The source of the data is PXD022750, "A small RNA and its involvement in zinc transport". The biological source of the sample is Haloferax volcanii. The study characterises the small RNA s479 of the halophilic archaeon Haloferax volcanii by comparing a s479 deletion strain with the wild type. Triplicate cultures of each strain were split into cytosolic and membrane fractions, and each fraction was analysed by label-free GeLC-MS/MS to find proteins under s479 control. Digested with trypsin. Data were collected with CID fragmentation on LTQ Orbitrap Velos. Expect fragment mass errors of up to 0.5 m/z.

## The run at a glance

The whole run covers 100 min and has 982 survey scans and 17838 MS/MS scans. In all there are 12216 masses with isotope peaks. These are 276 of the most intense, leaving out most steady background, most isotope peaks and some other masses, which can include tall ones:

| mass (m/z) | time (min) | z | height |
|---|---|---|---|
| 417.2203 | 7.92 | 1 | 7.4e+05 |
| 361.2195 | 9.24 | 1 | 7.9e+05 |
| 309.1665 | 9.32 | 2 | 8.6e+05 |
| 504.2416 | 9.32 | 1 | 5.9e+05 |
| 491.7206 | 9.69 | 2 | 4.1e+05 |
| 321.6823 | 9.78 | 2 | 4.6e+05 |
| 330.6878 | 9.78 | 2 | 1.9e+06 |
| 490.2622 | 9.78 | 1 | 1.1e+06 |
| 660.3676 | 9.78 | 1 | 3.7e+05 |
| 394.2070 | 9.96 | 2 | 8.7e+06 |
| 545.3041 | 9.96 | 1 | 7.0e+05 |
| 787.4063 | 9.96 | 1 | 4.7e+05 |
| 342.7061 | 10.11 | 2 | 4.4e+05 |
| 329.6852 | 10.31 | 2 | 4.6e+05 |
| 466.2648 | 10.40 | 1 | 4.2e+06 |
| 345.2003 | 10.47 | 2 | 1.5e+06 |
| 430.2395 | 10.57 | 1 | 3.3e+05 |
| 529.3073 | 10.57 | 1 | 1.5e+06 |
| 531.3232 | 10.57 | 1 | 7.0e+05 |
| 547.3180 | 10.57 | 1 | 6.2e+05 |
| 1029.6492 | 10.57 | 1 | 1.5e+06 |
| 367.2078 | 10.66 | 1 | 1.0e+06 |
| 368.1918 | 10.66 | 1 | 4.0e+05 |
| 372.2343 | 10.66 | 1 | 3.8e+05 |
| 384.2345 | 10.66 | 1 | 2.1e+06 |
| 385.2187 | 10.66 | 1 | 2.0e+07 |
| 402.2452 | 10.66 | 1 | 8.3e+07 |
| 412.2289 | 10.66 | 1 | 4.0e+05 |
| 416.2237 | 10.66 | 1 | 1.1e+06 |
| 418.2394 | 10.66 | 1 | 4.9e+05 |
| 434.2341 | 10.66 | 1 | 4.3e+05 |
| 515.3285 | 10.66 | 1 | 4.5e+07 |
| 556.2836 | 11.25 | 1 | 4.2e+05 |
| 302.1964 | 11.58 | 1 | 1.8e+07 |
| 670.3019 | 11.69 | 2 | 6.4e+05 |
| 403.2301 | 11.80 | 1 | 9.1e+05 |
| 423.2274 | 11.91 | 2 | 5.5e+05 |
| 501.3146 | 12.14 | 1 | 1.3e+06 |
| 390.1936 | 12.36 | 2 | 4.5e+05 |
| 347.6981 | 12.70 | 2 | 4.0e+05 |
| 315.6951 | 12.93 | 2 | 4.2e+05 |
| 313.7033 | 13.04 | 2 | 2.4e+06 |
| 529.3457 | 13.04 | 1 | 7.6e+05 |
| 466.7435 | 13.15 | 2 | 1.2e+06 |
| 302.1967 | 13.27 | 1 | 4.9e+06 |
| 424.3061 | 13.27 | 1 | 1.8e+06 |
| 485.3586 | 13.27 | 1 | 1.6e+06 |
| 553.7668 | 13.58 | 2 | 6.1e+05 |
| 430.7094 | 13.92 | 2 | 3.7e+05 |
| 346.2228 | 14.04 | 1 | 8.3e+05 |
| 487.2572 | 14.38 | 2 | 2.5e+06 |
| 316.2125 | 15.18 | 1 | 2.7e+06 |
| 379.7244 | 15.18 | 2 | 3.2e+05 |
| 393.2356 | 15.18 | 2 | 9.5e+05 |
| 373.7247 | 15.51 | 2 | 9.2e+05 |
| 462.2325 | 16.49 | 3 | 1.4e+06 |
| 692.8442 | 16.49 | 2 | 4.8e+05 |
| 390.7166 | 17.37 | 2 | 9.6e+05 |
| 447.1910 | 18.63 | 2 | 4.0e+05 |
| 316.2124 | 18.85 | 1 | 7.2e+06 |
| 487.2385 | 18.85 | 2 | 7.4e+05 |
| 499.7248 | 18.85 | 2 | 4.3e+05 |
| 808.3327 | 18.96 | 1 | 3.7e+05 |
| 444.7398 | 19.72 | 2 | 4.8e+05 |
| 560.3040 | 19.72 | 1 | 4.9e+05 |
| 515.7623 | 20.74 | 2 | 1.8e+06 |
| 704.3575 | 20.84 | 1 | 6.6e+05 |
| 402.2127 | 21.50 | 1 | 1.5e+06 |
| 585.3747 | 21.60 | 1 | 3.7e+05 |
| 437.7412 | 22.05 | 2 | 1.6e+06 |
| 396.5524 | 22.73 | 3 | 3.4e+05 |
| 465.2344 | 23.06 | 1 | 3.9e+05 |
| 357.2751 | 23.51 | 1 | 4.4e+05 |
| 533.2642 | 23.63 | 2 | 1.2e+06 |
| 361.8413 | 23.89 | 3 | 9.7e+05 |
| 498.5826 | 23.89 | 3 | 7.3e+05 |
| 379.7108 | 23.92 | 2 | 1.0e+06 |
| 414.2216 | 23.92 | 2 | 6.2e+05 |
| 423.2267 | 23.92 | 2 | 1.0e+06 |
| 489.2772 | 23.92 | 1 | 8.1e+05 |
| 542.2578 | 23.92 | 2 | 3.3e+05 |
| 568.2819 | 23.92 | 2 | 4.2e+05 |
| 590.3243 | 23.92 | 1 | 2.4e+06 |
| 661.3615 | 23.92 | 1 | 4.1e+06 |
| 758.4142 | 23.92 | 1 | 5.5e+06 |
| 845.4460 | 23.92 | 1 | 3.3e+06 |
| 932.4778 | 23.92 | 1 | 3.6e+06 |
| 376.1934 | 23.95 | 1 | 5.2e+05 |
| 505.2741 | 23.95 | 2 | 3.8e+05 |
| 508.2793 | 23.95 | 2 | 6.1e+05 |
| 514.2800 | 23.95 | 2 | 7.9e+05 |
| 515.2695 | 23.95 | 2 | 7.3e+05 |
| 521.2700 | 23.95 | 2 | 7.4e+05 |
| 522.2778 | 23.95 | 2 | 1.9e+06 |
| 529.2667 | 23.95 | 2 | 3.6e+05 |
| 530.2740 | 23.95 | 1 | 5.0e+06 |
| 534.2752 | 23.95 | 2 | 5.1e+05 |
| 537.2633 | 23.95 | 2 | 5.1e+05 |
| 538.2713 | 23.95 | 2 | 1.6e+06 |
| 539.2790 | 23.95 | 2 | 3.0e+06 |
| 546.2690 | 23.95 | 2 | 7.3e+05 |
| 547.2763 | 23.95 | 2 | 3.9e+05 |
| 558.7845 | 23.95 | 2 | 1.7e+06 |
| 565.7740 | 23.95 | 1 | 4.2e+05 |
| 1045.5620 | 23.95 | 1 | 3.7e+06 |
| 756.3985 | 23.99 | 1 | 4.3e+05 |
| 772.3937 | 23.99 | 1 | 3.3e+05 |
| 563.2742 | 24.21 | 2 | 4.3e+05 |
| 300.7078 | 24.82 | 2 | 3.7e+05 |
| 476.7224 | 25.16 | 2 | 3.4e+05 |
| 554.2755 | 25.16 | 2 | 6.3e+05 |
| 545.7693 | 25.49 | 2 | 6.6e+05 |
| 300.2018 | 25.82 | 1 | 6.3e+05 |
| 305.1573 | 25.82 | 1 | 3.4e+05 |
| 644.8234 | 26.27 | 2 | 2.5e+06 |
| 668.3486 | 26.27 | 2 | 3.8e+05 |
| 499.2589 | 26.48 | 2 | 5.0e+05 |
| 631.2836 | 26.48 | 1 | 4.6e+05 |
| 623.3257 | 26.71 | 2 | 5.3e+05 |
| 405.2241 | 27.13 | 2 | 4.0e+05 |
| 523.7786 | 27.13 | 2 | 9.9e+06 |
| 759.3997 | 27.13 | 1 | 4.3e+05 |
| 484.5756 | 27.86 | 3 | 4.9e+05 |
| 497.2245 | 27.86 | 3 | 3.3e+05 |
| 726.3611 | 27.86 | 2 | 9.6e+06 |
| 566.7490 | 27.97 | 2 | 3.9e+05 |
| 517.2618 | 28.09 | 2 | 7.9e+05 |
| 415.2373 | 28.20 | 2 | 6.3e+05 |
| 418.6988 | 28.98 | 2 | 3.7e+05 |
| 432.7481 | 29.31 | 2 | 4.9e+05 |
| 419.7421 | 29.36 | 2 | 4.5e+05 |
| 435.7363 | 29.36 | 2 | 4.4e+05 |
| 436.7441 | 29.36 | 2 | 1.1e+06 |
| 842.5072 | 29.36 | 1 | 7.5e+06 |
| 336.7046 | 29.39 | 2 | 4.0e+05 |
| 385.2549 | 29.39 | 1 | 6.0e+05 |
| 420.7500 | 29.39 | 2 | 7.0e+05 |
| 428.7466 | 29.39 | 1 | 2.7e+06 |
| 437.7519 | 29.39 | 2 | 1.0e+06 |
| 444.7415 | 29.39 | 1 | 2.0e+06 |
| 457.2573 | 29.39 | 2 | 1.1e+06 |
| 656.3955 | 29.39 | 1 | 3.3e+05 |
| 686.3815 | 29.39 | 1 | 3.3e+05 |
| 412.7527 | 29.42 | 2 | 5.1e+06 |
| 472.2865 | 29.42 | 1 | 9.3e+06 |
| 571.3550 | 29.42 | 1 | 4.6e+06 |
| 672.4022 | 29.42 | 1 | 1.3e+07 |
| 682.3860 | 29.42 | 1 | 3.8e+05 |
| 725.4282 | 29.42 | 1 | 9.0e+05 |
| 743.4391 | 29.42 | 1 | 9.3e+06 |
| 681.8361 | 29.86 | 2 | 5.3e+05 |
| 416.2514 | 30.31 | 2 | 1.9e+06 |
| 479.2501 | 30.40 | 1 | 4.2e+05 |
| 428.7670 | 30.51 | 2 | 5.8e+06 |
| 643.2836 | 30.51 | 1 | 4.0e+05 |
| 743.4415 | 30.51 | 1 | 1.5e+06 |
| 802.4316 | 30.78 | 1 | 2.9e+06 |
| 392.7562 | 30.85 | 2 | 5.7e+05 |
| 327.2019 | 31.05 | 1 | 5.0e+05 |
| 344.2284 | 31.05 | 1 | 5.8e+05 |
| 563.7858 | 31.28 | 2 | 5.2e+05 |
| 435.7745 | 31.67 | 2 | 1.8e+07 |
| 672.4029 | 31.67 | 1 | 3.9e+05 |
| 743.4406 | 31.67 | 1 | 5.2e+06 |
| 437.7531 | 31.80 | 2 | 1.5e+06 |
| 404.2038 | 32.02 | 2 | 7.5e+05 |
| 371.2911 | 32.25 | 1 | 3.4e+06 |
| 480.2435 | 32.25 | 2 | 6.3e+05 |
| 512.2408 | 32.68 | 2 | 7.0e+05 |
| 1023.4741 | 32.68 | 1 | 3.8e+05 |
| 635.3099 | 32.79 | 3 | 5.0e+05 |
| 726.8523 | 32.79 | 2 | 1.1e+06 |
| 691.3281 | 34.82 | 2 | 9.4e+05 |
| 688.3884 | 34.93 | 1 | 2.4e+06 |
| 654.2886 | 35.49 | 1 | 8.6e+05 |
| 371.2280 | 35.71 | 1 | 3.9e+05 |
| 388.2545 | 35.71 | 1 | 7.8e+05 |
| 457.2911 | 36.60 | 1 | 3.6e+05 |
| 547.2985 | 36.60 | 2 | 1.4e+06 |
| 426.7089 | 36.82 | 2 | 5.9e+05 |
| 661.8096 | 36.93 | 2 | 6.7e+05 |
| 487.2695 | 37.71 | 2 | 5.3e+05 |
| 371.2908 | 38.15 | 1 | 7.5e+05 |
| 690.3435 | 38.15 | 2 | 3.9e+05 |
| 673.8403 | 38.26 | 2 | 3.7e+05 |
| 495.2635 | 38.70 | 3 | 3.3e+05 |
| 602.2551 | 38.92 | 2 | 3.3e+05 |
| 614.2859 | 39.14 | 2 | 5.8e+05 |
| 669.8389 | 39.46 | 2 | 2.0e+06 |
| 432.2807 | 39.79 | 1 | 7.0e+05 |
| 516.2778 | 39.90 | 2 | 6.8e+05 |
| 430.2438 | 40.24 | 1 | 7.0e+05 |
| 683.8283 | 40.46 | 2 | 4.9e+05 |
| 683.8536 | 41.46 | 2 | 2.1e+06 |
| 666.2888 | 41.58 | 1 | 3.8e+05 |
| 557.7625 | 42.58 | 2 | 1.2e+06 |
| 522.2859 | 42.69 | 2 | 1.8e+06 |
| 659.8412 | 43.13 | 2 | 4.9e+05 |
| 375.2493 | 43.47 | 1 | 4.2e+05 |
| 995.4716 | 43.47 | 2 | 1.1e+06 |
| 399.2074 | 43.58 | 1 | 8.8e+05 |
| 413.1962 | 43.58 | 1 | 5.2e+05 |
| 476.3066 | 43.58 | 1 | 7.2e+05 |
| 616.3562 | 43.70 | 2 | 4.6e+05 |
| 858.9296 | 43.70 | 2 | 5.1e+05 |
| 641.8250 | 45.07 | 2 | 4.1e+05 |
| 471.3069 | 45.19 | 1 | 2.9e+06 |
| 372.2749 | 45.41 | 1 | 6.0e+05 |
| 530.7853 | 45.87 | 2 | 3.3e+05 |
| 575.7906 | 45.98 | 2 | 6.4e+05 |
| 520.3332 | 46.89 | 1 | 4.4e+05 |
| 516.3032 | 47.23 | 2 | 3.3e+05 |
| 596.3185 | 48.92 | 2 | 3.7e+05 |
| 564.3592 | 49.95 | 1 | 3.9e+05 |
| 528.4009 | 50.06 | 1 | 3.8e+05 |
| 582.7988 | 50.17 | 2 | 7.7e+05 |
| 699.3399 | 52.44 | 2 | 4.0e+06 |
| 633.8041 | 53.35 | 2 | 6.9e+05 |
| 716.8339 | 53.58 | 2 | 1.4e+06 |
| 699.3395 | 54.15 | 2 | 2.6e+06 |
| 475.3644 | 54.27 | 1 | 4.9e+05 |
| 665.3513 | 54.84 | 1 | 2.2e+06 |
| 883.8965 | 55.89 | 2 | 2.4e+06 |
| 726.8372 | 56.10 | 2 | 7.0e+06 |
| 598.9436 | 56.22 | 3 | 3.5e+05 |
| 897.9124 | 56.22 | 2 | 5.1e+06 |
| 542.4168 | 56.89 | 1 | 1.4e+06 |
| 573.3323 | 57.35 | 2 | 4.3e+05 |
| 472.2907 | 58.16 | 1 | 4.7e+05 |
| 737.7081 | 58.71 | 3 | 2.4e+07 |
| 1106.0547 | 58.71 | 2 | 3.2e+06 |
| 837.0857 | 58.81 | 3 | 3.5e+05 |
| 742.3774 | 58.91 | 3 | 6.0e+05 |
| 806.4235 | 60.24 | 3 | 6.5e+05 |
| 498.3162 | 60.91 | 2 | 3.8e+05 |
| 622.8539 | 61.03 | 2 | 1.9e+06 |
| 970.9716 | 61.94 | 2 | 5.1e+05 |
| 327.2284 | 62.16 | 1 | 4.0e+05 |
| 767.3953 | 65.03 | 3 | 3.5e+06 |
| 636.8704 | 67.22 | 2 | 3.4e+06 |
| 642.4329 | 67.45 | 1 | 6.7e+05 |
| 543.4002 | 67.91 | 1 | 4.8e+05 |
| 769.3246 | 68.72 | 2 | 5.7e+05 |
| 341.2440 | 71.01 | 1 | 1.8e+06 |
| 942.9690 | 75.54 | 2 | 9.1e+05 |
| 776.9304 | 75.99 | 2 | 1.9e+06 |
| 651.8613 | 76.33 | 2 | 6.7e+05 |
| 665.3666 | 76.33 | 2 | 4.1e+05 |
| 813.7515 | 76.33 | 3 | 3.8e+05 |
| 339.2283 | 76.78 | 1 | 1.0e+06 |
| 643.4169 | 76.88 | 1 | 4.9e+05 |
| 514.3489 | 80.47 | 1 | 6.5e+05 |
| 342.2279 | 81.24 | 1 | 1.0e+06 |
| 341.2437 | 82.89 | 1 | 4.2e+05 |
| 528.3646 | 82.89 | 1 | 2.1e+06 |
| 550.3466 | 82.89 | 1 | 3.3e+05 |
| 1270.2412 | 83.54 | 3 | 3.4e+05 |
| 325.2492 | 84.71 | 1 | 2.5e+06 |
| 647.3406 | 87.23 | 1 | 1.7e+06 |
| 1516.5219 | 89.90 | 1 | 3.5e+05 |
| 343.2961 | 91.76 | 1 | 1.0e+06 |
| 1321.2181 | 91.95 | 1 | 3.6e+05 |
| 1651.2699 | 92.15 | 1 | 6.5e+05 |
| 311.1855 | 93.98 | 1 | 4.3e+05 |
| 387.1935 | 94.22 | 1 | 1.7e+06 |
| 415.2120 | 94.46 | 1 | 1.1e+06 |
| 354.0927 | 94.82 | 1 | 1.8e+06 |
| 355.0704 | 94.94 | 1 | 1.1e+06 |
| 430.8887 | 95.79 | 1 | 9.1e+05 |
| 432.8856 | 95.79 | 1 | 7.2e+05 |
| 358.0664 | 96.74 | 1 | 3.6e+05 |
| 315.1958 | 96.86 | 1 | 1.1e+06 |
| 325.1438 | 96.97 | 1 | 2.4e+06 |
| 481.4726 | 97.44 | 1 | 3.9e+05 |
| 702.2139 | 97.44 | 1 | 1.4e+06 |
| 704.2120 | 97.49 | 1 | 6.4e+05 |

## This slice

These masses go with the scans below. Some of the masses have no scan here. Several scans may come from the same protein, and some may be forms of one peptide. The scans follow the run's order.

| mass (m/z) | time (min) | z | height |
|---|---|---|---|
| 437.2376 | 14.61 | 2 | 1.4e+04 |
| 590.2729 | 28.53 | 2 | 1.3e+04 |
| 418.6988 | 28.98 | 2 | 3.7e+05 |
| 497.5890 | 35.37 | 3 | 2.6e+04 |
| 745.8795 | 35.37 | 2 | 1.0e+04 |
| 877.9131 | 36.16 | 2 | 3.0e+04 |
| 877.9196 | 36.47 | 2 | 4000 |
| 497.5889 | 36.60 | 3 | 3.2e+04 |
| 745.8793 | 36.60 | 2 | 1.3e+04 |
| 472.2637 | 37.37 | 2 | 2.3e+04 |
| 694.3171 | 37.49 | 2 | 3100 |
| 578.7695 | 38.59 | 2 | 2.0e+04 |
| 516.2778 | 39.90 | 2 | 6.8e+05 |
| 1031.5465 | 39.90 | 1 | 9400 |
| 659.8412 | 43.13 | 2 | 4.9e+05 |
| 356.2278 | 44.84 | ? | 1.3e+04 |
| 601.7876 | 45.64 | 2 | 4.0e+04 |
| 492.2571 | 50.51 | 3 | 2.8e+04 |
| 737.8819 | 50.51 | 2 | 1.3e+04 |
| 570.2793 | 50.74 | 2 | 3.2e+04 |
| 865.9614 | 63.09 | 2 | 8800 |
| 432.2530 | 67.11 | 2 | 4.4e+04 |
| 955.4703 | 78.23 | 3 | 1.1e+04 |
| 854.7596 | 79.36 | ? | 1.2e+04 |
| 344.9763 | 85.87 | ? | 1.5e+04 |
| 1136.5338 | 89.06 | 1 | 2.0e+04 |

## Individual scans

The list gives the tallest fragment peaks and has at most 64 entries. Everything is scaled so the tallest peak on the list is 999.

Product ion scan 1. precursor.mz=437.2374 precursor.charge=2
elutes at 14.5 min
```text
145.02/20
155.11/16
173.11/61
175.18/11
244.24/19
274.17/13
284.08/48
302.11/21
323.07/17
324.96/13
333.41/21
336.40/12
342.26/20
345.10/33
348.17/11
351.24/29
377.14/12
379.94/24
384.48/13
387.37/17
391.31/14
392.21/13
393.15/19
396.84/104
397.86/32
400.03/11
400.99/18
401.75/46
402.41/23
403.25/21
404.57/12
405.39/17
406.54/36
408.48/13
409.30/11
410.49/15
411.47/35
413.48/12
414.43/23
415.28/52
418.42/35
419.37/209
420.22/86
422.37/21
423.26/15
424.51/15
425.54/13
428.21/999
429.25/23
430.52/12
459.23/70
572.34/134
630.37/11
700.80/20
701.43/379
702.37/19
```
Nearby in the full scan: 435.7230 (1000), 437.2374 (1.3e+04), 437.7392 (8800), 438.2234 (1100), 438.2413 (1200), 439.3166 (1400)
Peak annotations: {"y3 +TPK": 345.10, "y4 +N": 459.23, "y5 +I": 572.34, "y6 +E": 701.43, "y6++": 351.24, "y7++ +T": 401.75, "b2 +AT": 173.11, "b3 +E": 302.11, "b4 +I": 415.28, "b3-H2O": 284.08, "a2": 145.02, "precursor-H2O++": 428.21, "y6 13C": 702.37}
Proposed peptide: ATEINTPK
Estimated confidence: high, 99%
Also possible: none close
Source protein: Aspartate--tRNA(Asp/Asn) ligase (aspS, D4GT09)

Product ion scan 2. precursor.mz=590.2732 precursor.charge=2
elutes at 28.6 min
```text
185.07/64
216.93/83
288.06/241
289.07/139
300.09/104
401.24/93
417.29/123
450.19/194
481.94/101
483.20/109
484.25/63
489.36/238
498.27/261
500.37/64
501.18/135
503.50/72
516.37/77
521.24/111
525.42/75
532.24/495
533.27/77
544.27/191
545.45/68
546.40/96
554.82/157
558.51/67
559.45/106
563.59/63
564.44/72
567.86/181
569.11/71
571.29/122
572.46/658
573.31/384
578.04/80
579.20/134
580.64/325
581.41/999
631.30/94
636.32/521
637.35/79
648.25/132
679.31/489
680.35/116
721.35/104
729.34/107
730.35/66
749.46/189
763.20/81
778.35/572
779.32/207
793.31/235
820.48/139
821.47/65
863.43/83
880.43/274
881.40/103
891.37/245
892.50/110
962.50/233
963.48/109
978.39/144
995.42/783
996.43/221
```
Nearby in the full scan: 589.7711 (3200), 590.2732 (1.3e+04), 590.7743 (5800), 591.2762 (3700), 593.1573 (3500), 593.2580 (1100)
Peak annotations: {"y3 +QNR": 417.29, "y4 +D": 532.24, "y5 +F": 679.31, "y6 +N": 793.31, "y7 +S": 880.43, "y8 +D": 995.42, "y8++": 498.27, "y9++ +I": 554.82, "b2 +AI": 185.07, "b3 +D": 300.09, "b5 +SN": 501.18, "b6 +F": 648.25, "b7 +D": 763.20, "b8 +Q": 891.37, "y8-NH3": 978.39, "b5-H2O": 483.20, "b6-NH3": 631.30, "a8 or y7-NH3": 863.43, "precursor-H2O++": 581.41, "y4 13C": 533.27, "y5 13C": 680.35, "y7 13C": 881.40, "b8 13C": 892.50, "y8 13C": 996.43}
Proposed peptide: AIDSNFDQNR
Estimated confidence: high, 99%
Also possible: none close
Source protein: Zinc-containing ferredoxin (FQA18_14355, A0A558G8D0)

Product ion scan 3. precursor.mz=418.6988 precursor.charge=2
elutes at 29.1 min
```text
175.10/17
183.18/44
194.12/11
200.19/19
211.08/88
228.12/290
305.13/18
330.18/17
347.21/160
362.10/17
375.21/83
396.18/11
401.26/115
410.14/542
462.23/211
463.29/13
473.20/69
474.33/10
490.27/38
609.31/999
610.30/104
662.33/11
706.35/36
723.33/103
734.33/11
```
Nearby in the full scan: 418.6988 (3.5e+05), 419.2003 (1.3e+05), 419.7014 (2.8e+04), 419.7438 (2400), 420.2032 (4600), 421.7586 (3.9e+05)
Peak annotations: {"y1 +R": 175.10, "y4 +DGD": 462.23, "y5 +F": 609.31, "y6 +N": 723.33, "b2 +LN": 228.12, "b3 +F": 375.21, "b4 +D": 490.27, "b6 +GD": 662.33, "y6-NH3": 706.35, "b2-NH3": 211.08, "b4-NH3": 473.20, "a2": 200.19, "y3 or a3": 347.21, "precursor-H2O++": 410.14, "y4 13C": 463.29, "b4-NH3 13C": 474.33, "y5 13C": 610.30}
Proposed peptide: LNFDGDR
Estimated confidence: high, 99%
Also possible: none close
Source protein: Uncharacterized protein (JK351_19775, A0A8T5CJA7)

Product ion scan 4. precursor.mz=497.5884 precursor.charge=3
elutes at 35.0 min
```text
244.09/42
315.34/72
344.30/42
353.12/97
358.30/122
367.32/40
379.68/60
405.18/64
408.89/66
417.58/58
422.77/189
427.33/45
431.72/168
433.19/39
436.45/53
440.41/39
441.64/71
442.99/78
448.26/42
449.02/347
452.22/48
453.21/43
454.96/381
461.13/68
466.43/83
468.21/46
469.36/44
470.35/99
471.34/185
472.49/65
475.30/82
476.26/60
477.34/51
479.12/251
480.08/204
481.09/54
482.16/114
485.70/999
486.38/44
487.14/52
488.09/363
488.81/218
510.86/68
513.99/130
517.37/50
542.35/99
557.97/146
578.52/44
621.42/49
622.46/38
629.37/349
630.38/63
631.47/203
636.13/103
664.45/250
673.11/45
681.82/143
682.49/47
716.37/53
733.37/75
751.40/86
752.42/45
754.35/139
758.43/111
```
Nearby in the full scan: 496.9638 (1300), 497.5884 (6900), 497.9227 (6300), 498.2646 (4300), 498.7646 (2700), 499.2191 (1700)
Peak annotations: {"y2 +PK": 244.09, "y4 +LN": 471.34, "y5 +A": 542.35, "y6 +S": 629.37, "y7 +E": 758.43, "y10++ +DKI": 557.97, "y11++ +M[+15.9949]": 631.47, "y12++ +T": 681.82, "y12+++": 454.96, "b7": 733.37, "b8++ +E": 431.72, "b9++ +S": 475.30, "b10++ +A": 510.86, "b8-H2O++": 422.77, "b9-H2O++": 466.43, "y3 or b7-H2O++": 358.30, "y4 13C": 472.49, "y6 13C": 630.38}
Proposed peptide: GATM[+15.9949]DKIESALNPK
Estimated confidence: high, 99%
Also possible: none close
Source protein: Uncharacterized protein (JK351_19775, A0A8T5CJA7)

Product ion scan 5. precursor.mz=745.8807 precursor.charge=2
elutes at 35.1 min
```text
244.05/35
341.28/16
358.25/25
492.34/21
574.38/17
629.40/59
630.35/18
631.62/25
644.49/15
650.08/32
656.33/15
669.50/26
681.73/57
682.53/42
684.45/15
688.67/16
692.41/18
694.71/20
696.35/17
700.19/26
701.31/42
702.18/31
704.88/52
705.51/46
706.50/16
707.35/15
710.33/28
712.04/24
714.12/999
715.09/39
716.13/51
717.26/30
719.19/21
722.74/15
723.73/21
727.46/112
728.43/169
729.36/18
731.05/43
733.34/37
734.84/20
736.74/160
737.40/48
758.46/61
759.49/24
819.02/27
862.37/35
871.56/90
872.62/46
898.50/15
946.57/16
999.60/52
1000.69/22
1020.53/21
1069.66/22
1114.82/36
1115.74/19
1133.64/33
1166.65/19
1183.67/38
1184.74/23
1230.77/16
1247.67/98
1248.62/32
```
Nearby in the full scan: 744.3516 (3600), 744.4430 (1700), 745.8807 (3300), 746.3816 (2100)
The same neutral mass as scan 4, at another charge and at about the same time. Recurring here: that scan's b7, y6 and y7.
Peak annotations: {"y3 +NPK": 358.25, "y6 +SAL": 629.40, "y7 +E": 758.46, "y8 +I": 871.56, "y9 +K": 999.60, "b5": 492.34, "b7 +KI": 733.34, "b8 +E": 862.37, "b10 +SA": 1020.53, "b11 +L": 1133.64, "b12 +N": 1247.67, "precursor-H2O++": 736.74, "y6 13C": 630.35, "y7 13C": 759.49, "y8 13C": 872.62, "y9 13C": 1000.69, "b12 13C": 1248.62}
Proposed peptide: GATM[+15.9949]DKIESALNPK
Estimated confidence: high, 99%
Also possible: none close
Source protein: Uncharacterized protein (JK351_19775, A0A8T5CJA7)

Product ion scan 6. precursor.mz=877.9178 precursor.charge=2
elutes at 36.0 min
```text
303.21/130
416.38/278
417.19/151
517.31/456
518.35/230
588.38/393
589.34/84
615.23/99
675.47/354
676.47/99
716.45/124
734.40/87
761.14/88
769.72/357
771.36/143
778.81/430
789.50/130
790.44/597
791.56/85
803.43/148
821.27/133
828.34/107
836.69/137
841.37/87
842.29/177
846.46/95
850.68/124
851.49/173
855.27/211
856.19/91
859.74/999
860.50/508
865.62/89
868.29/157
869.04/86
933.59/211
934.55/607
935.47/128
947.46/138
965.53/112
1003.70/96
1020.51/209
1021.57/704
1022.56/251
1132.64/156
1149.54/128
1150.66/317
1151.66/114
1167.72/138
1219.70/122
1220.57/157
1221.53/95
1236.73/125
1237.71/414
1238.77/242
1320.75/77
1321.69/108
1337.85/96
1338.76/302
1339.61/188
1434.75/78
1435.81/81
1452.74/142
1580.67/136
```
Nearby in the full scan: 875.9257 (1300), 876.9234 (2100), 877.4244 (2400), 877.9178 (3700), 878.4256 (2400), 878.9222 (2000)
Peak annotations: {"y3 +GAR": 303.21, "y4 +L": 416.38, "y6 +DG": 588.38, "y7 +K": 716.45, "y8 +S": 803.43, "y9 +G": 860.50, "y13": 1338.76, "b4": 417.19, "b11": 1167.72, "b14 +DGL": 1452.74, "b16 +GA": 1580.67, "y13-H2O": 1320.75, "b6-H2O": 615.23, "b10-H2O": 1021.57, "b11-H2O": 1149.54, "b14-H2O": 1434.75, "y13-NH3 or b13-H2O": 1321.69, "precursor-H2O++": 869.04, "y6 13C": 589.34, "b10-H2O 13C": 1022.56}
Proposed peptide: ADETSEYVGSKDGLGAR
Estimated confidence: medium, 75%
Also possible: none close
Source protein: Coenzyme A biosynthesis bifunctional protein CoaBC (coaBC, A0A6C0USI5), if the peptide is right

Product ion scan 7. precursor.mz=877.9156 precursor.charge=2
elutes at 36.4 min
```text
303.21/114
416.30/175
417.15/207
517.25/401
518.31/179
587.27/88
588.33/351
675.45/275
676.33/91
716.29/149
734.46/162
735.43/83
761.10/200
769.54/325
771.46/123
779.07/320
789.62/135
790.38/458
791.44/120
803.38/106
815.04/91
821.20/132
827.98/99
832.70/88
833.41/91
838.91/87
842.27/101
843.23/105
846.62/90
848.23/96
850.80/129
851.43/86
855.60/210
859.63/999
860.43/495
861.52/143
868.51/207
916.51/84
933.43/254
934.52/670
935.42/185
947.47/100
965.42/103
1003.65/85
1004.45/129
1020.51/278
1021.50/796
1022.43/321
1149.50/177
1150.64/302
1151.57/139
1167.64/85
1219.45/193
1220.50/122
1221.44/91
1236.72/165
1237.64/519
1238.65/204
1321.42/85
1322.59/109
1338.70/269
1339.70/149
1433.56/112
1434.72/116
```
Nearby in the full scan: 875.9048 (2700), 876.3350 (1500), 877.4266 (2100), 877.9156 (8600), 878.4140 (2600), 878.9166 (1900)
Peak annotations: {"y3 +GAR": 303.21, "y4 +L": 416.30, "y6 +DG": 588.33, "y7 +K": 716.29, "y8 +S": 803.38, "y9 +G": 860.43, "y13": 1338.70, "b4": 417.15, "b11": 1167.64, "b9-H2O": 934.52, "b10-H2O": 1021.50, "b11-H2O": 1149.50, "b13-NH3": 1322.59, "b14-H2O": 1434.72, "y9 13C": 861.52, "b9-H2O 13C": 935.42, "b10-H2O 13C": 1022.43}
Proposed peptide: ADETSEYVGSKDGLGAR
Estimated confidence: fairly high, 85%
Also possible: none close
Source protein: Coenzyme A biosynthesis bifunctional protein CoaBC (coaBC, A0A6C0USI5)

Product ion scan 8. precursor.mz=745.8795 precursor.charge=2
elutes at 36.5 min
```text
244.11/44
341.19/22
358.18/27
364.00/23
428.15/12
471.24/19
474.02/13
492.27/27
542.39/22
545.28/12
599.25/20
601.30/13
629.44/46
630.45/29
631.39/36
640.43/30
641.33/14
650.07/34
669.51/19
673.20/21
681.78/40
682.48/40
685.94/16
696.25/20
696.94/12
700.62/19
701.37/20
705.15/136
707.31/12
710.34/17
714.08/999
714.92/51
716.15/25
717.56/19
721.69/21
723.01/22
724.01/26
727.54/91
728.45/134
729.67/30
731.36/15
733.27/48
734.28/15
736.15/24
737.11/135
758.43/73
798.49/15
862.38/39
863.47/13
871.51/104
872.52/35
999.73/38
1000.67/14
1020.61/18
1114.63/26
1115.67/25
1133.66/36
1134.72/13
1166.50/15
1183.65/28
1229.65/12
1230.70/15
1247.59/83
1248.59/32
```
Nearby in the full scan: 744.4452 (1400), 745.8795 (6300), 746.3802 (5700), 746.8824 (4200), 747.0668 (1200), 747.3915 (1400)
The same neutral mass as scan 4, in a different charge state. Shared peaks include scan 4's b7, y2, y5, y6, y7, y11++ and y12++.
Peak annotations: {"y2 +PK": 244.11, "y3 +N": 358.18, "y5 +AL": 542.39, "y6 +S": 629.44, "y7 +E": 758.43, "y8 +I": 871.51, "y9 +K": 999.73, "y10 +D": 1114.63, "y11++ +M[+15.9949]": 631.39, "y12++ +T": 681.78, "b5": 492.27, "b7 +KI": 733.27, "b8 +E": 862.38, "b11 +SAL": 1133.66, "b12 +N": 1247.59, "y3-NH3": 341.19, "precursor-H2O++": 737.11, "b7 13C": 734.28, "b8 13C": 863.47, "y8 13C": 872.52, "y9 13C": 1000.67, "b11 13C": 1134.72, "b12 13C": 1248.59}
Proposed peptide: GATM[+15.9949]DKIESALNPK
Estimated confidence: high, 99%
Also possible: none close
Source protein: Uncharacterized protein (JK351_19775, A0A8T5CJA7)

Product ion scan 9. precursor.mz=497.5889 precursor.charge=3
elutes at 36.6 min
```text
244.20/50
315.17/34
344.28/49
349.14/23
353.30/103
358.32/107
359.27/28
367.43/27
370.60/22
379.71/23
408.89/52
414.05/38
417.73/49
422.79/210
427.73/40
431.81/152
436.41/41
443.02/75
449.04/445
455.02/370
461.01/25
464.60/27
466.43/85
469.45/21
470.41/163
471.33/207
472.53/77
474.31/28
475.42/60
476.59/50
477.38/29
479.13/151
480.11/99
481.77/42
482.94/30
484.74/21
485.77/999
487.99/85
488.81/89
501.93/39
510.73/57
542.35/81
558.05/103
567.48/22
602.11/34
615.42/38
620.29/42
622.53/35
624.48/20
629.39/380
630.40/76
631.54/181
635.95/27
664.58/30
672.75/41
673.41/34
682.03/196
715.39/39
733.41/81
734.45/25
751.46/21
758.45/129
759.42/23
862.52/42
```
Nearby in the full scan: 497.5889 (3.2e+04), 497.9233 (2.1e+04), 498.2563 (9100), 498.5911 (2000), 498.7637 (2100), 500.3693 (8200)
Same neutral mass as scan 8, in a different charge state and at about the same time. The peaks in common include scan 8's b8, y2, y3, y5, y6, y7, y11++ and y12++.
Peak annotations: {"y2 +PK": 244.20, "y3 +N": 358.32, "y4 +L": 471.33, "y5 +A": 542.35, "y6 +S": 629.39, "y7 +E": 758.45, "y7++": 379.71, "y8++ +I": 436.41, "y10++ +DK": 558.05, "y11++ +M[+15.9949]": 631.54, "y12++ +T": 682.03, "y12+++": 455.02, "b6": 620.29, "b7 +I": 733.41, "b8 +E": 862.52, "b8++": 431.81, "b10++ +SA": 510.73, "b12++ +LN": 624.48, "b7-H2O": 715.39, "b8-H2O++": 422.79, "b9-H2O++": 466.43, "y6 13C": 630.40, "b7 13C": 734.45, "y7 13C": 759.42}
Proposed peptide: GATM[+15.9949]DKIESALNPK
Estimated confidence: high, 99%
Also possible: none close
Source protein: Uncharacterized protein (JK351_19775, A0A8T5CJA7)

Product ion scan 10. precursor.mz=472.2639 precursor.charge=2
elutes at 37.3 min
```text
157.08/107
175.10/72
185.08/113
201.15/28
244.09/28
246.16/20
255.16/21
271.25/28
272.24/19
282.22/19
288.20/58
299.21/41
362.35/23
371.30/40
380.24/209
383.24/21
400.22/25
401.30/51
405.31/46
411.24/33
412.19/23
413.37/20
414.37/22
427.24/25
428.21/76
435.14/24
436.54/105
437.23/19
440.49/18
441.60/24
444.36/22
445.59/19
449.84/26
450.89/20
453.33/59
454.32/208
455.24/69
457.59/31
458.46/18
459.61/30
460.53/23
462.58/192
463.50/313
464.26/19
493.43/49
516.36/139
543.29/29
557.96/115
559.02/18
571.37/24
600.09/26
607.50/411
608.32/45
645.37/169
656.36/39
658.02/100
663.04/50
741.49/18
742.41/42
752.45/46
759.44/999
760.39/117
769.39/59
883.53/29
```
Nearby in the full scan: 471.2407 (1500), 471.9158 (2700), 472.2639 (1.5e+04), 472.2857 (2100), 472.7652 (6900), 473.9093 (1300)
Peak annotations: {"y1 +R": 175.10, "y2 +I": 288.20, "y3 +L": 401.30, "y4 +D": 516.36, "y5 +E": 645.37, "y6 +N": 759.44, "y6++": 380.24, "b2 +AL": 185.08, "b3 +N": 299.21, "b4 +E": 428.21, "b5 +D": 543.29, "b6 +L": 656.36, "b7 +I": 769.39, "y3-H2O": 383.24, "y6-NH3": 742.41, "b4-NH3": 411.24, "b7-NH3": 752.45, "a4": 400.22, "y1-H2O or a2": 157.08, "precursor-H2O++": 463.50, "y6 13C": 760.39}
Proposed peptide: ALNEDLIR
Estimated confidence: high, 99%
Also possible: none close
Source protein: Transcription initiation factor IIB (tfb5, D4GYB5)

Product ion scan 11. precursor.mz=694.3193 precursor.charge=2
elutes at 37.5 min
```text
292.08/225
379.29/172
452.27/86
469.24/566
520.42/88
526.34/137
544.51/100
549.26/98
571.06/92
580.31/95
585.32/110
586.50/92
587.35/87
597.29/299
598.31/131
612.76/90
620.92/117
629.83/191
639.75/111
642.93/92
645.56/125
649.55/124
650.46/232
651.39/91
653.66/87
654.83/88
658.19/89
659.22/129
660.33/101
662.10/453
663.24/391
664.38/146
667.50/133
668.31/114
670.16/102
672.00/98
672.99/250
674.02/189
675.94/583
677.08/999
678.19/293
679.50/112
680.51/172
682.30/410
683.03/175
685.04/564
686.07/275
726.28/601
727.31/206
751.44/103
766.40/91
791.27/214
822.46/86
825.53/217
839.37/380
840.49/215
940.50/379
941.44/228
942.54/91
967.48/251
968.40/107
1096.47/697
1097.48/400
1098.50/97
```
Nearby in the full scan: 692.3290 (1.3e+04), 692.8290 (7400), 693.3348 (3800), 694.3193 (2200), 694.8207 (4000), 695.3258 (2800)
Peak annotations: {"y3 +GFR": 379.29, "y4 +M[+15.9949]": 526.34, "y5 +A": 597.29, "y6 +E": 726.28, "y7 +I": 839.37, "y8 +Q": 967.48, "y9 +E": 1096.47, "y10++ +Q": 612.76, "b2 +YQ": 292.08, "b4 +EQ": 549.26, "b6 +IE": 791.27, "precursor-H2O++": 685.04, "y5 13C": 598.31, "y6 13C": 727.31, "y7 13C": 840.49, "y8 13C": 968.40, "y9 13C": 1097.48}
Proposed peptide: YQEQIEAM[+15.9949]GFR
Estimated confidence: high, 99%
Also possible: none close
Source protein: Transcription initiation factor IIB (tfb5, D4GYB5)

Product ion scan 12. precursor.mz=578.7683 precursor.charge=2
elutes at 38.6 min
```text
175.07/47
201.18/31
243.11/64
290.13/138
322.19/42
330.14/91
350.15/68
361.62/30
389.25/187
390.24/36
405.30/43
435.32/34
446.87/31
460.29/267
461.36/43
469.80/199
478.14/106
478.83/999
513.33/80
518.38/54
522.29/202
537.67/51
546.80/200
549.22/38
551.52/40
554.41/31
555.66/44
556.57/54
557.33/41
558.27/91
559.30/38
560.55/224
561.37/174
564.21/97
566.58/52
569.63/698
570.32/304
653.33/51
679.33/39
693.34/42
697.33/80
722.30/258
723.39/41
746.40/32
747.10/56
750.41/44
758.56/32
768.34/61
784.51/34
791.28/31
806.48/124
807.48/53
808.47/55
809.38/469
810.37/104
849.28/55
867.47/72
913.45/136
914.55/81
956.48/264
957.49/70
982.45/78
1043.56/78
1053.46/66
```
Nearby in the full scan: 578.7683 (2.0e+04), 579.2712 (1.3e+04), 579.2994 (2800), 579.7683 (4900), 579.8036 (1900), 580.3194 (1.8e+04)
Peak annotations: {"y1 +R": 175.07, "y2 +D": 290.13, "y3 +V": 389.25, "y4 +A": 460.29, "y6 +M[+15.9949]N[+0.9840]": 722.30, "y7 +S": 809.38, "y7++": 405.30, "y8 +F": 956.48, "y8++": 478.83, "y9 +S": 1043.56, "y9++": 522.29, "b2 +LS": 201.18, "b4 +FS": 435.32, "b6 +M[+15.9949]N[+0.9840]": 697.33, "b7 +A": 768.34, "b8 +V": 867.47, "b9 +D": 982.45, "y5-NH3": 558.27, "y7-H2O": 791.28, "y8-H2O++": 469.80, "y9-H2O++": 513.33, "b3-H2O": 330.14, "b5-H2O": 564.21, "b6-H2O": 679.33, "b7-H2O": 750.41, "precursor-H2O++": 569.63, "y3 13C": 390.24, "y4 13C": 461.36, "y5-NH3 13C": 559.30, "y6 13C": 723.39, "y7 13C": 810.37, "y8 13C": 957.49}
Proposed peptide: LSFSM[+15.9949]N[+0.9840]AVDR
Estimated confidence: high, 99%
Also possible: none close
Source protein: Uncharacterized protein (JK351_19775, A0A8T5CJA7)

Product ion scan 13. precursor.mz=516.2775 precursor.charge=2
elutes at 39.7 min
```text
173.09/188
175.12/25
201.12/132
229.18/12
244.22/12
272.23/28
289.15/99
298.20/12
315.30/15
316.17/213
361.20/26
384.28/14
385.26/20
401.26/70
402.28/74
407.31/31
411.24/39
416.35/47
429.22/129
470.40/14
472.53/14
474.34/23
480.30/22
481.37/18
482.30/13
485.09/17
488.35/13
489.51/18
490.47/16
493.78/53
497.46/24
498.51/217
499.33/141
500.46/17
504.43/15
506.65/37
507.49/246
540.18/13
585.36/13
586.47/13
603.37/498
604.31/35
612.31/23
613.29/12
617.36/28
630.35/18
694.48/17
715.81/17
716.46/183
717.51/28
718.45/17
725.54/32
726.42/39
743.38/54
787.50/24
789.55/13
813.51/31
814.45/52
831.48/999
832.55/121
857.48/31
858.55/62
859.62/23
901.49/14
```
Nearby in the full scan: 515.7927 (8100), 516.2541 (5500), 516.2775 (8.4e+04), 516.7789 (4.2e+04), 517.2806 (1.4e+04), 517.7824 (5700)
Peak annotations: {"y1 +R": 175.12, "y2 +N": 289.15, "y3 +I": 402.28, "y5 +SN": 603.37, "y6 +L": 716.46, "y7 +D": 831.48, "y7++": 416.35, "b2 +SI": 201.12, "b3 +D": 316.17, "b4 +L": 429.22, "b7 +SNI": 743.38, "b8 +N": 857.48, "y2-NH3": 272.23, "y7-H2O": 813.51, "y7-NH3": 814.45, "b4-H2O": 411.24, "b6-H2O": 612.31, "b7-H2O": 725.54, "b7-NH3": 726.42, "a2": 173.09, "a4": 401.26, "precursor-H2O++": 507.49, "y5 13C": 604.31, "y6 13C": 717.51, "y7 13C": 832.55}
Proposed peptide: SIDLSNINR
Estimated confidence: high, 99%
Also possible: none close
Source protein: Uncharacterized protein (JK351_19775, A0A8T5CJA7)

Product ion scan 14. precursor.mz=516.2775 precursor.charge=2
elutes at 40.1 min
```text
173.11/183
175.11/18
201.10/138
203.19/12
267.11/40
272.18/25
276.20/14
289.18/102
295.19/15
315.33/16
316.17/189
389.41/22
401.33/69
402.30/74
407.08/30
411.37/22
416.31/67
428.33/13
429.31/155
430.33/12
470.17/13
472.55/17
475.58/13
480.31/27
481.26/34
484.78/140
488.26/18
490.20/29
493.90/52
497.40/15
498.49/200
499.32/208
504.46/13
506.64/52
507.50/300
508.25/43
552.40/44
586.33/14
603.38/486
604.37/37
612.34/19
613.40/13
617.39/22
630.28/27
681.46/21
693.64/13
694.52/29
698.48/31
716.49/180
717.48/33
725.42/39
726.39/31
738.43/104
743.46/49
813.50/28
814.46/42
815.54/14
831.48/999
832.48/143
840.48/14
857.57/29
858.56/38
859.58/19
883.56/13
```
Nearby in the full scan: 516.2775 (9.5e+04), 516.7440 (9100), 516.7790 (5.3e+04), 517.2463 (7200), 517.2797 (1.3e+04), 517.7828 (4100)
Same precursor as scan 13 and at about the same time. The peaks in common include scan 13's b7, b8, y2, y3, y5, y6, y7 and y7++.
Peak annotations: {"y2 +NR": 289.18, "y3 +I": 402.30, "y5 +SN": 603.38, "y6 +L": 716.49, "y7 +D": 831.48, "y7++": 416.31, "b2 +SI": 201.10, "b3 +D": 316.17, "b4 +L": 429.31, "b6 +SN": 630.28, "b7 +I": 743.46, "b8 +N": 857.57, "y2-NH3": 272.18, "y4-NH3": 499.32, "y6-H2O": 698.48, "y7-H2O": 813.50, "y7-NH3": 814.46, "b4-H2O": 411.37, "b7-H2O": 725.42, "a2": 173.11, "a4": 401.33, "precursor-H2O++": 507.50, "b4 13C": 430.33, "y5 13C": 604.37, "y6 13C": 717.48, "y7-NH3 13C": 815.54, "y7 13C": 832.48}
Proposed peptide: SIDLSNINR
Estimated confidence: high, 99%
Also possible: none close
Source protein: Uncharacterized protein (JK351_19775, A0A8T5CJA7)

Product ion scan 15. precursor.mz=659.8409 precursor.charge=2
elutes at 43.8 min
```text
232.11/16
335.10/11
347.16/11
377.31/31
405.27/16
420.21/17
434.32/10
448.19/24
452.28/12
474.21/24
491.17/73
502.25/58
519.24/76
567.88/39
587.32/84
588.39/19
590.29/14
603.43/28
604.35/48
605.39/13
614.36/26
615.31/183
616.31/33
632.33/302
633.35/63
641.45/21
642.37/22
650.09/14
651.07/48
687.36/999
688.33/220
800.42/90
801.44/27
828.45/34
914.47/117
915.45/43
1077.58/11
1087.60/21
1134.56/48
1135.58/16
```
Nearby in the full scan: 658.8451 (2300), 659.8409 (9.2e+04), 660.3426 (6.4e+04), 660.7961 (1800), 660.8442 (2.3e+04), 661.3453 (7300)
Peak annotations: {"y2 +GR": 232.11, "y3 +D": 347.16, "y5 +GS": 491.17, "y7 +PV": 687.36, "y8 +I": 800.42, "y9 +N": 914.47, "y11 +GY": 1134.56, "y11++": 567.88, "y12++ +A": 603.43, "b5": 519.24, "b6 +I": 632.33, "b8 +PV": 828.45, "b11 +GSD": 1087.60, "y5-NH3": 474.21, "b5-NH3": 502.25, "b6-H2O": 614.36, "b6-NH3": 615.31, "a4": 377.31, "a6": 604.35, "precursor-H2O++": 651.07, "b6-NH3 13C": 616.31, "b6 13C": 633.35, "y7 13C": 688.33, "y8 13C": 801.44, "y9 13C": 915.45, "y11 13C": 1135.58}
Proposed peptide: IAGYNIPVGSDGR
Estimated confidence: high, 99%
Also possible: none close
Source protein: Uncharacterized protein (JK351_19775, A0A8T5CJA7)

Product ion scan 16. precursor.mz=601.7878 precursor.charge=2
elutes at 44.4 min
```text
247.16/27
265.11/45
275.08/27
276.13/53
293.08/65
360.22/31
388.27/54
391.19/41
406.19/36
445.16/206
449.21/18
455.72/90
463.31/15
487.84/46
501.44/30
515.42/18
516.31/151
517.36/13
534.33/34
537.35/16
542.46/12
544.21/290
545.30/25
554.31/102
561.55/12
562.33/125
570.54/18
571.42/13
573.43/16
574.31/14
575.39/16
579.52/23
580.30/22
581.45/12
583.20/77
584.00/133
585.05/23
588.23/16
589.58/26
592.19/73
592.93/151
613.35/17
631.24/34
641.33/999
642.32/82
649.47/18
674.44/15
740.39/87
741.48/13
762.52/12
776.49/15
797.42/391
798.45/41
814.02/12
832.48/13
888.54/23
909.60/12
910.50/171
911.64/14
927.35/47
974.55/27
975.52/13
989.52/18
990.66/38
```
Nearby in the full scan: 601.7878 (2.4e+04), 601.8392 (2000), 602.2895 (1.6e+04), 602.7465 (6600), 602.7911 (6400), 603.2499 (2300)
Peak annotations: {"y3 +DTR": 391.19, "y4 +Y": 554.31, "y5 +S": 641.33, "y6 +V": 740.39, "y7 +G": 797.42, "y8 +I": 910.50, "y8++": 455.72, "b2 +EY": 293.08, "b3 +I": 406.19, "b5 +GV": 562.33, "b8 +SYD": 927.35, "b2-H2O": 275.08, "b3-H2O": 388.27, "b4-H2O": 445.16, "b5-H2O": 544.21, "a2": 265.11, "a5": 534.33, "precursor-H2O++": 592.93, "y5 13C": 642.32, "y6 13C": 741.48, "y7 13C": 798.45, "y8 13C": 911.64}
Proposed peptide: EYIGVSYDTR
Estimated confidence: high, 99%
Also possible: none close
Source protein: Uncharacterized protein (JK351_19775, A0A8T5CJA7)

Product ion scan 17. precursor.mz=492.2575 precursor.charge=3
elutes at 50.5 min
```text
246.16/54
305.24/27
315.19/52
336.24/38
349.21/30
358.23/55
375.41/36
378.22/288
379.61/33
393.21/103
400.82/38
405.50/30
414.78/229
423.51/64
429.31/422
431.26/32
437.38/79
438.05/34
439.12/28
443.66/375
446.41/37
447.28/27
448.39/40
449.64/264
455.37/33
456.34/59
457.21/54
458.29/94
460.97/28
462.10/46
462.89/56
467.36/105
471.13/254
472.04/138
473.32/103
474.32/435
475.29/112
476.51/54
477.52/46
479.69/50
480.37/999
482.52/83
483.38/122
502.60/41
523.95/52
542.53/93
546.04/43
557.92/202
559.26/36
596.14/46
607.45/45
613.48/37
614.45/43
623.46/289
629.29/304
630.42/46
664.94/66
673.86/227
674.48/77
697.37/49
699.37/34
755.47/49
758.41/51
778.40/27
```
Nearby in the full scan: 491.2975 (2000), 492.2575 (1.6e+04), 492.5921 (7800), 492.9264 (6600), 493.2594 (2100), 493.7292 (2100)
Compared with scan 4, the neutral mass is about 15.99 Da lighter. Recurring here: scan 4's y4, y6, y7 and y10++. Shifted by that mass, divided by the ion's charge: scan 4's b9++ to 467.36, y11++ to 623.46, y12++ to 673.86, y12+++ to 449.64.
Peak annotations: {"y3 +NPK": 358.23, "y4 +L": 471.13, "y6 +SA": 629.29, "y7 +E": 758.41, "y10++ +DKI": 557.92, "y11++ +M": 623.46, "y12++ +T": 673.86, "y12+++": 449.64, "y13+++ +A": 473.32, "b9++": 467.36, "b8-H2O++": 414.78, "b9-H2O++ or b5-H2O": 458.29, "y6 13C": 630.42}
Proposed peptide: GATMDKIESALNPK
Estimated confidence: high, 99%
Also possible: none close
Source protein: Uncharacterized protein (JK351_19775, A0A8T5CJA7)

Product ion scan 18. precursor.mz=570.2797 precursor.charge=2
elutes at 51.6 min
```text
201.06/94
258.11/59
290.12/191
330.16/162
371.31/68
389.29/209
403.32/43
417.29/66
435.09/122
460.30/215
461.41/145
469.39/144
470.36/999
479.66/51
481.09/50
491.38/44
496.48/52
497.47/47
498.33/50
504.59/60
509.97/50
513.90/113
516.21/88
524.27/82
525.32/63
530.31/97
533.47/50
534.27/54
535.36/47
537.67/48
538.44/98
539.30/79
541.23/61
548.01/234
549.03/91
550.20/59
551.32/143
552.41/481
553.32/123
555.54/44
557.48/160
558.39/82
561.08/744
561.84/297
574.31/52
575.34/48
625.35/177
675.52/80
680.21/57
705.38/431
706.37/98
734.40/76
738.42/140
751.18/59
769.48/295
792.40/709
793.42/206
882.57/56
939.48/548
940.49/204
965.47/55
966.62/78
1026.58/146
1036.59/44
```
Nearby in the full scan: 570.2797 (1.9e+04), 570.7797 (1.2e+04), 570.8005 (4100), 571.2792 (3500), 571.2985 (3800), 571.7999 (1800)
Compared with scan 12, the neutral mass is about 16.98 Da lighter. The peaks in common include scan 12's b2, y2, y3 and y4. Moved by the same mass: that scan's b6 to 680.21, b9 to 965.47, y6 to 705.38, y7 to 792.40, y8 to 939.48.
Peak annotations: {"y2 +DR": 290.12, "y3 +V": 389.29, "y4 +A": 460.30, "y5 +N": 574.31, "y6 +M": 705.38, "y7 +S": 792.40, "y8 +F": 939.48, "y8++": 470.36, "y9 +S": 1026.58, "y9++": 513.90, "b2 +LS": 201.06, "b6": 680.21, "b9 +AVD": 965.47, "y3-H2O": 371.31, "b3-H2O": 330.16, "b4-H2O": 417.29, "b7-NH3": 734.40, "precursor-H2O++": 561.08, "y6 13C": 706.37, "y7 13C": 793.42, "y8 13C": 940.49}
Proposed peptide: LSFSMNAVDR
Estimated confidence: high, 99%
Also possible: none close
Source protein: Uncharacterized protein (JK351_19775, A0A8T5CJA7)

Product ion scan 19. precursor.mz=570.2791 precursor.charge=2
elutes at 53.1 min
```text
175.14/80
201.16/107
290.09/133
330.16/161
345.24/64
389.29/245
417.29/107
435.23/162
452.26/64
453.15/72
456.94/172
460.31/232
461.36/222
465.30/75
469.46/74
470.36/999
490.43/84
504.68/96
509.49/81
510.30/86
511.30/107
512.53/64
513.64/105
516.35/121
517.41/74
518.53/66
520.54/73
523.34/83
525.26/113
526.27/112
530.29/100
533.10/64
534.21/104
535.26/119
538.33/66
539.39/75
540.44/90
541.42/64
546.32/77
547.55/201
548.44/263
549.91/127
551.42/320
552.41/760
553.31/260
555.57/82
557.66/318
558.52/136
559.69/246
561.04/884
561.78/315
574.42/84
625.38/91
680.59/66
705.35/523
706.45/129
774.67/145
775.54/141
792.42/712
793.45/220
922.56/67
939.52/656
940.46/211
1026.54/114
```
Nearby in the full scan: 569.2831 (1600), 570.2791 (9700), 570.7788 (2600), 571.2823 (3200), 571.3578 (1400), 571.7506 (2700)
Same precursor as scan 18. The peaks in common include scan 18's y3, y4, y5, y6, y7, y8, y8++ and y9.
Peak annotations: {"y1 +R": 175.14, "y2 +D": 290.09, "y3 +V": 389.29, "y4 +A": 460.31, "y5 +N": 574.42, "y6 +M": 705.35, "y7 +S": 792.42, "y8 +F": 939.52, "y8++": 470.36, "y9 +S": 1026.54, "b2 +LS": 201.16, "b4 +FS": 435.23, "y8-NH3": 922.56, "b3-H2O": 330.16, "b4-H2O": 417.29, "a5": 538.33, "precursor-H2O++": 561.04, "y6 13C": 706.45, "y7 13C": 793.45, "y8 13C": 940.46}
Proposed peptide: LSFSMNAVDR
Estimated confidence: high, 99%
Also possible: none close
Source protein: Uncharacterized protein (JK351_19775, A0A8T5CJA7)

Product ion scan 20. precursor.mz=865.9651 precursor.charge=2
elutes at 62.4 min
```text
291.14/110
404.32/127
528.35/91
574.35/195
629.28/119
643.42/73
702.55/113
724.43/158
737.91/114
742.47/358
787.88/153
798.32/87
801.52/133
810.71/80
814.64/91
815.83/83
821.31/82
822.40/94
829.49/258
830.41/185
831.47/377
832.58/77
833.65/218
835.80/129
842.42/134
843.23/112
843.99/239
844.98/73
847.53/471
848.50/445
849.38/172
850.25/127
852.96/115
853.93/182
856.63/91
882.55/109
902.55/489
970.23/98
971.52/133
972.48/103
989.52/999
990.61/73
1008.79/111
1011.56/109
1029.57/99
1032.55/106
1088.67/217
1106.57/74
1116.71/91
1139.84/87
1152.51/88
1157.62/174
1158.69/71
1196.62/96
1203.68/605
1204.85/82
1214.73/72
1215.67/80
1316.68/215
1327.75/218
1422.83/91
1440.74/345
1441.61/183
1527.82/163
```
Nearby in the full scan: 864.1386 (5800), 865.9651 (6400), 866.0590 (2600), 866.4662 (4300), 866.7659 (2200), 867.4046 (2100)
Peak annotations: {"y3 +SGK": 291.14, "y4 +L": 404.32, "y6 +GL": 574.35, "y7 +Q": 702.55, "y8 +E": 831.47, "y9 +A": 902.55, "y10 +S": 989.52, "y11 +V": 1088.67, "y12 +D": 1203.68, "y13 +I": 1316.68, "b5": 528.35, "b6 +D": 643.42, "b7 +V": 742.47, "b8 +S": 829.49, "b10 +AE": 1029.57, "b11 +Q": 1157.62, "b12 +G": 1214.73, "b13 +L": 1327.75, "b14 +L": 1440.74, "b15 +S": 1527.82, "y10-H2O": 971.52, "b7-H2O": 724.43, "b9-H2O": 882.55, "b10-H2O": 1011.56, "b12-H2O": 1196.62, "b14-H2O": 1422.83, "a8": 801.52, "y8 13C": 832.58, "y10-H2O 13C": 972.48, "y10 13C": 990.61, "b11 13C": 1158.69, "y12 13C": 1204.85, "b14 13C": 1441.61}
Proposed peptide: ATEIIDVSAEQGLLSGK
Estimated confidence: high, 99%
Also possible: none close
Source protein: Transcription initiation factor IIB (tfb5, D4GYB5)

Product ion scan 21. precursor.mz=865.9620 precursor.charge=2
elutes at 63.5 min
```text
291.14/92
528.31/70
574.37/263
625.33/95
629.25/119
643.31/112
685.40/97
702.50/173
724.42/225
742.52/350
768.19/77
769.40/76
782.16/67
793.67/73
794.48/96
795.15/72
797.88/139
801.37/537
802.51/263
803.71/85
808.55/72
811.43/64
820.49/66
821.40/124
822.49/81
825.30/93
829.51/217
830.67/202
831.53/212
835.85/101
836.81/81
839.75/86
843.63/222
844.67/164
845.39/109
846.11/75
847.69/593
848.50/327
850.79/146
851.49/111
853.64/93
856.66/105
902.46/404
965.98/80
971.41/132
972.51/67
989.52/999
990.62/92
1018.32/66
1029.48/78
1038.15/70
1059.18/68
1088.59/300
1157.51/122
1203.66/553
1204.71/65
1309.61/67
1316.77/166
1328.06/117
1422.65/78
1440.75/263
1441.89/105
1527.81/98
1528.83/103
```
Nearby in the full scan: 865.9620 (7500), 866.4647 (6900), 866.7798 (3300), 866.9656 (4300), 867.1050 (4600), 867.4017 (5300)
The same precursor as scan 20. The peaks in common include that scan's y6, y7, y8, y9, y10, y11, y12 and y13.
Peak annotations: {"y3 +SGK": 291.14, "y6 +GLL": 574.37, "y7 +Q": 702.50, "y8 +E": 831.53, "y9 +A": 902.46, "y10 +S": 989.52, "y11 +V": 1088.59, "y12 +D": 1203.66, "y13 +I": 1316.77, "b5": 528.31, "b6 +D": 643.31, "b7 +V": 742.52, "b8 +S": 829.51, "b10 +AE": 1029.48, "b11 +Q": 1157.51, "b14 +GLL": 1440.75, "b15 +S": 1527.81, "y7-NH3": 685.40, "b6-H2O": 625.33, "b7-H2O": 724.42, "b8-H2O": 811.43, "b13-H2O": 1309.61, "b14-H2O": 1422.65, "y10 13C": 990.62, "y12 13C": 1204.71, "b14 13C": 1441.89, "b15 13C": 1528.83}
Proposed peptide: ATEIIDVSAEQGLLSGK
Estimated confidence: high, 99%
Also possible: none close
Source protein: Transcription initiation factor IIB (tfb5, D4GYB5)

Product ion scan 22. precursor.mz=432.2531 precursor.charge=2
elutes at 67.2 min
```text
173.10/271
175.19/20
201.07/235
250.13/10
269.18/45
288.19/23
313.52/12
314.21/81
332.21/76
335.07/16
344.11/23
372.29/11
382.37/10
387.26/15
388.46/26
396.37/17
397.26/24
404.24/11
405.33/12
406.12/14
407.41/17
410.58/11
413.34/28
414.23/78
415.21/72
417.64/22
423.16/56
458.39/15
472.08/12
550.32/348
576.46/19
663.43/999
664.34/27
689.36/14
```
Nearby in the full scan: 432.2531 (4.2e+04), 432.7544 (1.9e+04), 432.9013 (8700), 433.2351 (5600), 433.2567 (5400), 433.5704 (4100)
Peak annotations: {"y1 +R": 175.19, "y2 +I": 288.19, "y4 +DF": 550.32, "y5 +I": 663.43, "y5++": 332.21, "b2 +SL": 201.07, "b3 +I": 314.21, "a2": 173.10, "y5 13C": 664.34}
Proposed peptide: SLIDFIR
Estimated confidence: high, 99%
Also possible: none close
Source protein: Uncharacterized protein (FQA18_01485, A0A558GF50)

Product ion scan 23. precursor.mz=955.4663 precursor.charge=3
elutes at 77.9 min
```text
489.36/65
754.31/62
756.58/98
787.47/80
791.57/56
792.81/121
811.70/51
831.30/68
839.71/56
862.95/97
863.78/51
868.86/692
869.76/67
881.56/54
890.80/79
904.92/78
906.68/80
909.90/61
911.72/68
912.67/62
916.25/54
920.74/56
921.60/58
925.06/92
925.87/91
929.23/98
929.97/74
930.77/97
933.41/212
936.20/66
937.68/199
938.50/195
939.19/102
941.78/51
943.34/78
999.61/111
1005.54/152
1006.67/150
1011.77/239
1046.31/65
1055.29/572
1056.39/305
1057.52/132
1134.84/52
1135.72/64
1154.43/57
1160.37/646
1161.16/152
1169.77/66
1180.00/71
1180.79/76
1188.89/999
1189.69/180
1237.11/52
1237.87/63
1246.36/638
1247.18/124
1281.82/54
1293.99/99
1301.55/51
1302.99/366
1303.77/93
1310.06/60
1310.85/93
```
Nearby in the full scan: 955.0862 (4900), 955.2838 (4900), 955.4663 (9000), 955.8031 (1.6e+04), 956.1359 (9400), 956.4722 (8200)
Peak annotations: {"y7": 787.47, "y9 +PD": 999.61, "y11 +LG": 1169.77, "y15++": 811.70, "y19++": 1011.77, "y20++ +S": 1055.29, "y22++ +PI": 1160.37, "y23++ +G": 1188.89, "y24++ +D": 1246.36, "y25++ +L": 1302.99, "y25+++": 868.86, "b4": 489.36, "b7 +GPI": 756.58, "b18++": 933.41}
Proposed peptide: FLLDGPISDGDLDLSHLGPDVEPTDAR
Estimated confidence: high, 99%
Also possible: none close
Source protein: siroheme decarboxylase (JK351_15625, A0A8T5CT32)

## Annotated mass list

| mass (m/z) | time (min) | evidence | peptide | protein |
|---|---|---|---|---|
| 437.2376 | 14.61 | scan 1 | ATEINTPK | aspS |
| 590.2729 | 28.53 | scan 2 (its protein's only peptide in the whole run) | AIDSNFDQNR | Zinc-containing ferredoxin (A0A558G8D0) (rests on one peptide) |
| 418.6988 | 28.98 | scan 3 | LNFDGDR | Uncharacterized protein (A0A8T5CJA7) |
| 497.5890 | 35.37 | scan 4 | GATM[+15.9949]DKIESALNPK | Uncharacterized protein (A0A8T5CJA7) |
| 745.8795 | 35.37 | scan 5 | GATM[+15.9949]DKIESALNPK | Uncharacterized protein (A0A8T5CJA7) |
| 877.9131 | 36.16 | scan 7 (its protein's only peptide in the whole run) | ADETSEYVGSKDGLGAR | coaBC (rests on one peptide) |
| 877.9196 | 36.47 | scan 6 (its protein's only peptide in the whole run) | ADETSEYVGSKDGLGAR (uncertain) | coaBC, if the peptide is right (rests on one peptide) |
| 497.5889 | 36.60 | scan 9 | GATM[+15.9949]DKIESALNPK | Uncharacterized protein (A0A8T5CJA7) |
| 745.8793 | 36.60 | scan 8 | GATM[+15.9949]DKIESALNPK | Uncharacterized protein (A0A8T5CJA7) |
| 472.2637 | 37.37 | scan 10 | ALNEDLIR | tfb5 |
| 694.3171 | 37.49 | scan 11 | YQEQIEAM[+15.9949]GFR | tfb5 |
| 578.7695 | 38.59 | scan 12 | LSFSM[+15.9949]N[+0.9840]AVDR | Uncharacterized protein (A0A8T5CJA7) |
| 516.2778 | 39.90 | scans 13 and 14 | SIDLSNINR | Uncharacterized protein (A0A8T5CJA7) |
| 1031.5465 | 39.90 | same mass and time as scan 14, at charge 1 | SIDLSNINR | Uncharacterized protein (A0A8T5CJA7) |
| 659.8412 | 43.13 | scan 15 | IAGYNIPVGSDGR | Uncharacterized protein (A0A8T5CJA7) |
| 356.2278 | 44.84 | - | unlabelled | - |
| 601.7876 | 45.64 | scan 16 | EYIGVSYDTR | Uncharacterized protein (A0A8T5CJA7) |
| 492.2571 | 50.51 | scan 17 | GATMDKIESALNPK | Uncharacterized protein (A0A8T5CJA7) |
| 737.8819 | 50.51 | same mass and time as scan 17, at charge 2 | GATMDKIESALNPK | Uncharacterized protein (A0A8T5CJA7) |
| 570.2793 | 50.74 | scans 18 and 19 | LSFSMNAVDR | Uncharacterized protein (A0A8T5CJA7) |
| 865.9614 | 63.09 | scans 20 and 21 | ATEIIDVSAEQGLLSGK | tfb5 |
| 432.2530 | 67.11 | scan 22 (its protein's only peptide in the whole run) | SLIDFIR | Uncharacterized protein (A0A558GF50) (rests on one peptide) |
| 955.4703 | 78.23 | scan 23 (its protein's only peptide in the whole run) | FLLDGPISDGDLDLSHLGPDVEPTDAR | siroheme decarboxylase (A0A8T5CT32) (rests on one peptide) |
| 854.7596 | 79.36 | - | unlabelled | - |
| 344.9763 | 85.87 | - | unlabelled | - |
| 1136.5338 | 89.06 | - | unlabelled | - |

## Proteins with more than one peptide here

- Scans 3, 4, 5, 8, 9, 12, 13, 14, 15, 16, 17, 18 and 19: 6 peptides of Uncharacterized protein (JK351_19775, A0A8T5CJA7). These scans cover residues 9-17, 48-57, 83-95, 127-133 and 148-171 of its 213 residues.
- Scans 10, 11, 20 and 21: 3 peptides of Transcription initiation factor IIB (tfb5, D4GYB5). These scans cover residues 163-170, 250-266 and 307-317 of its 317 residues.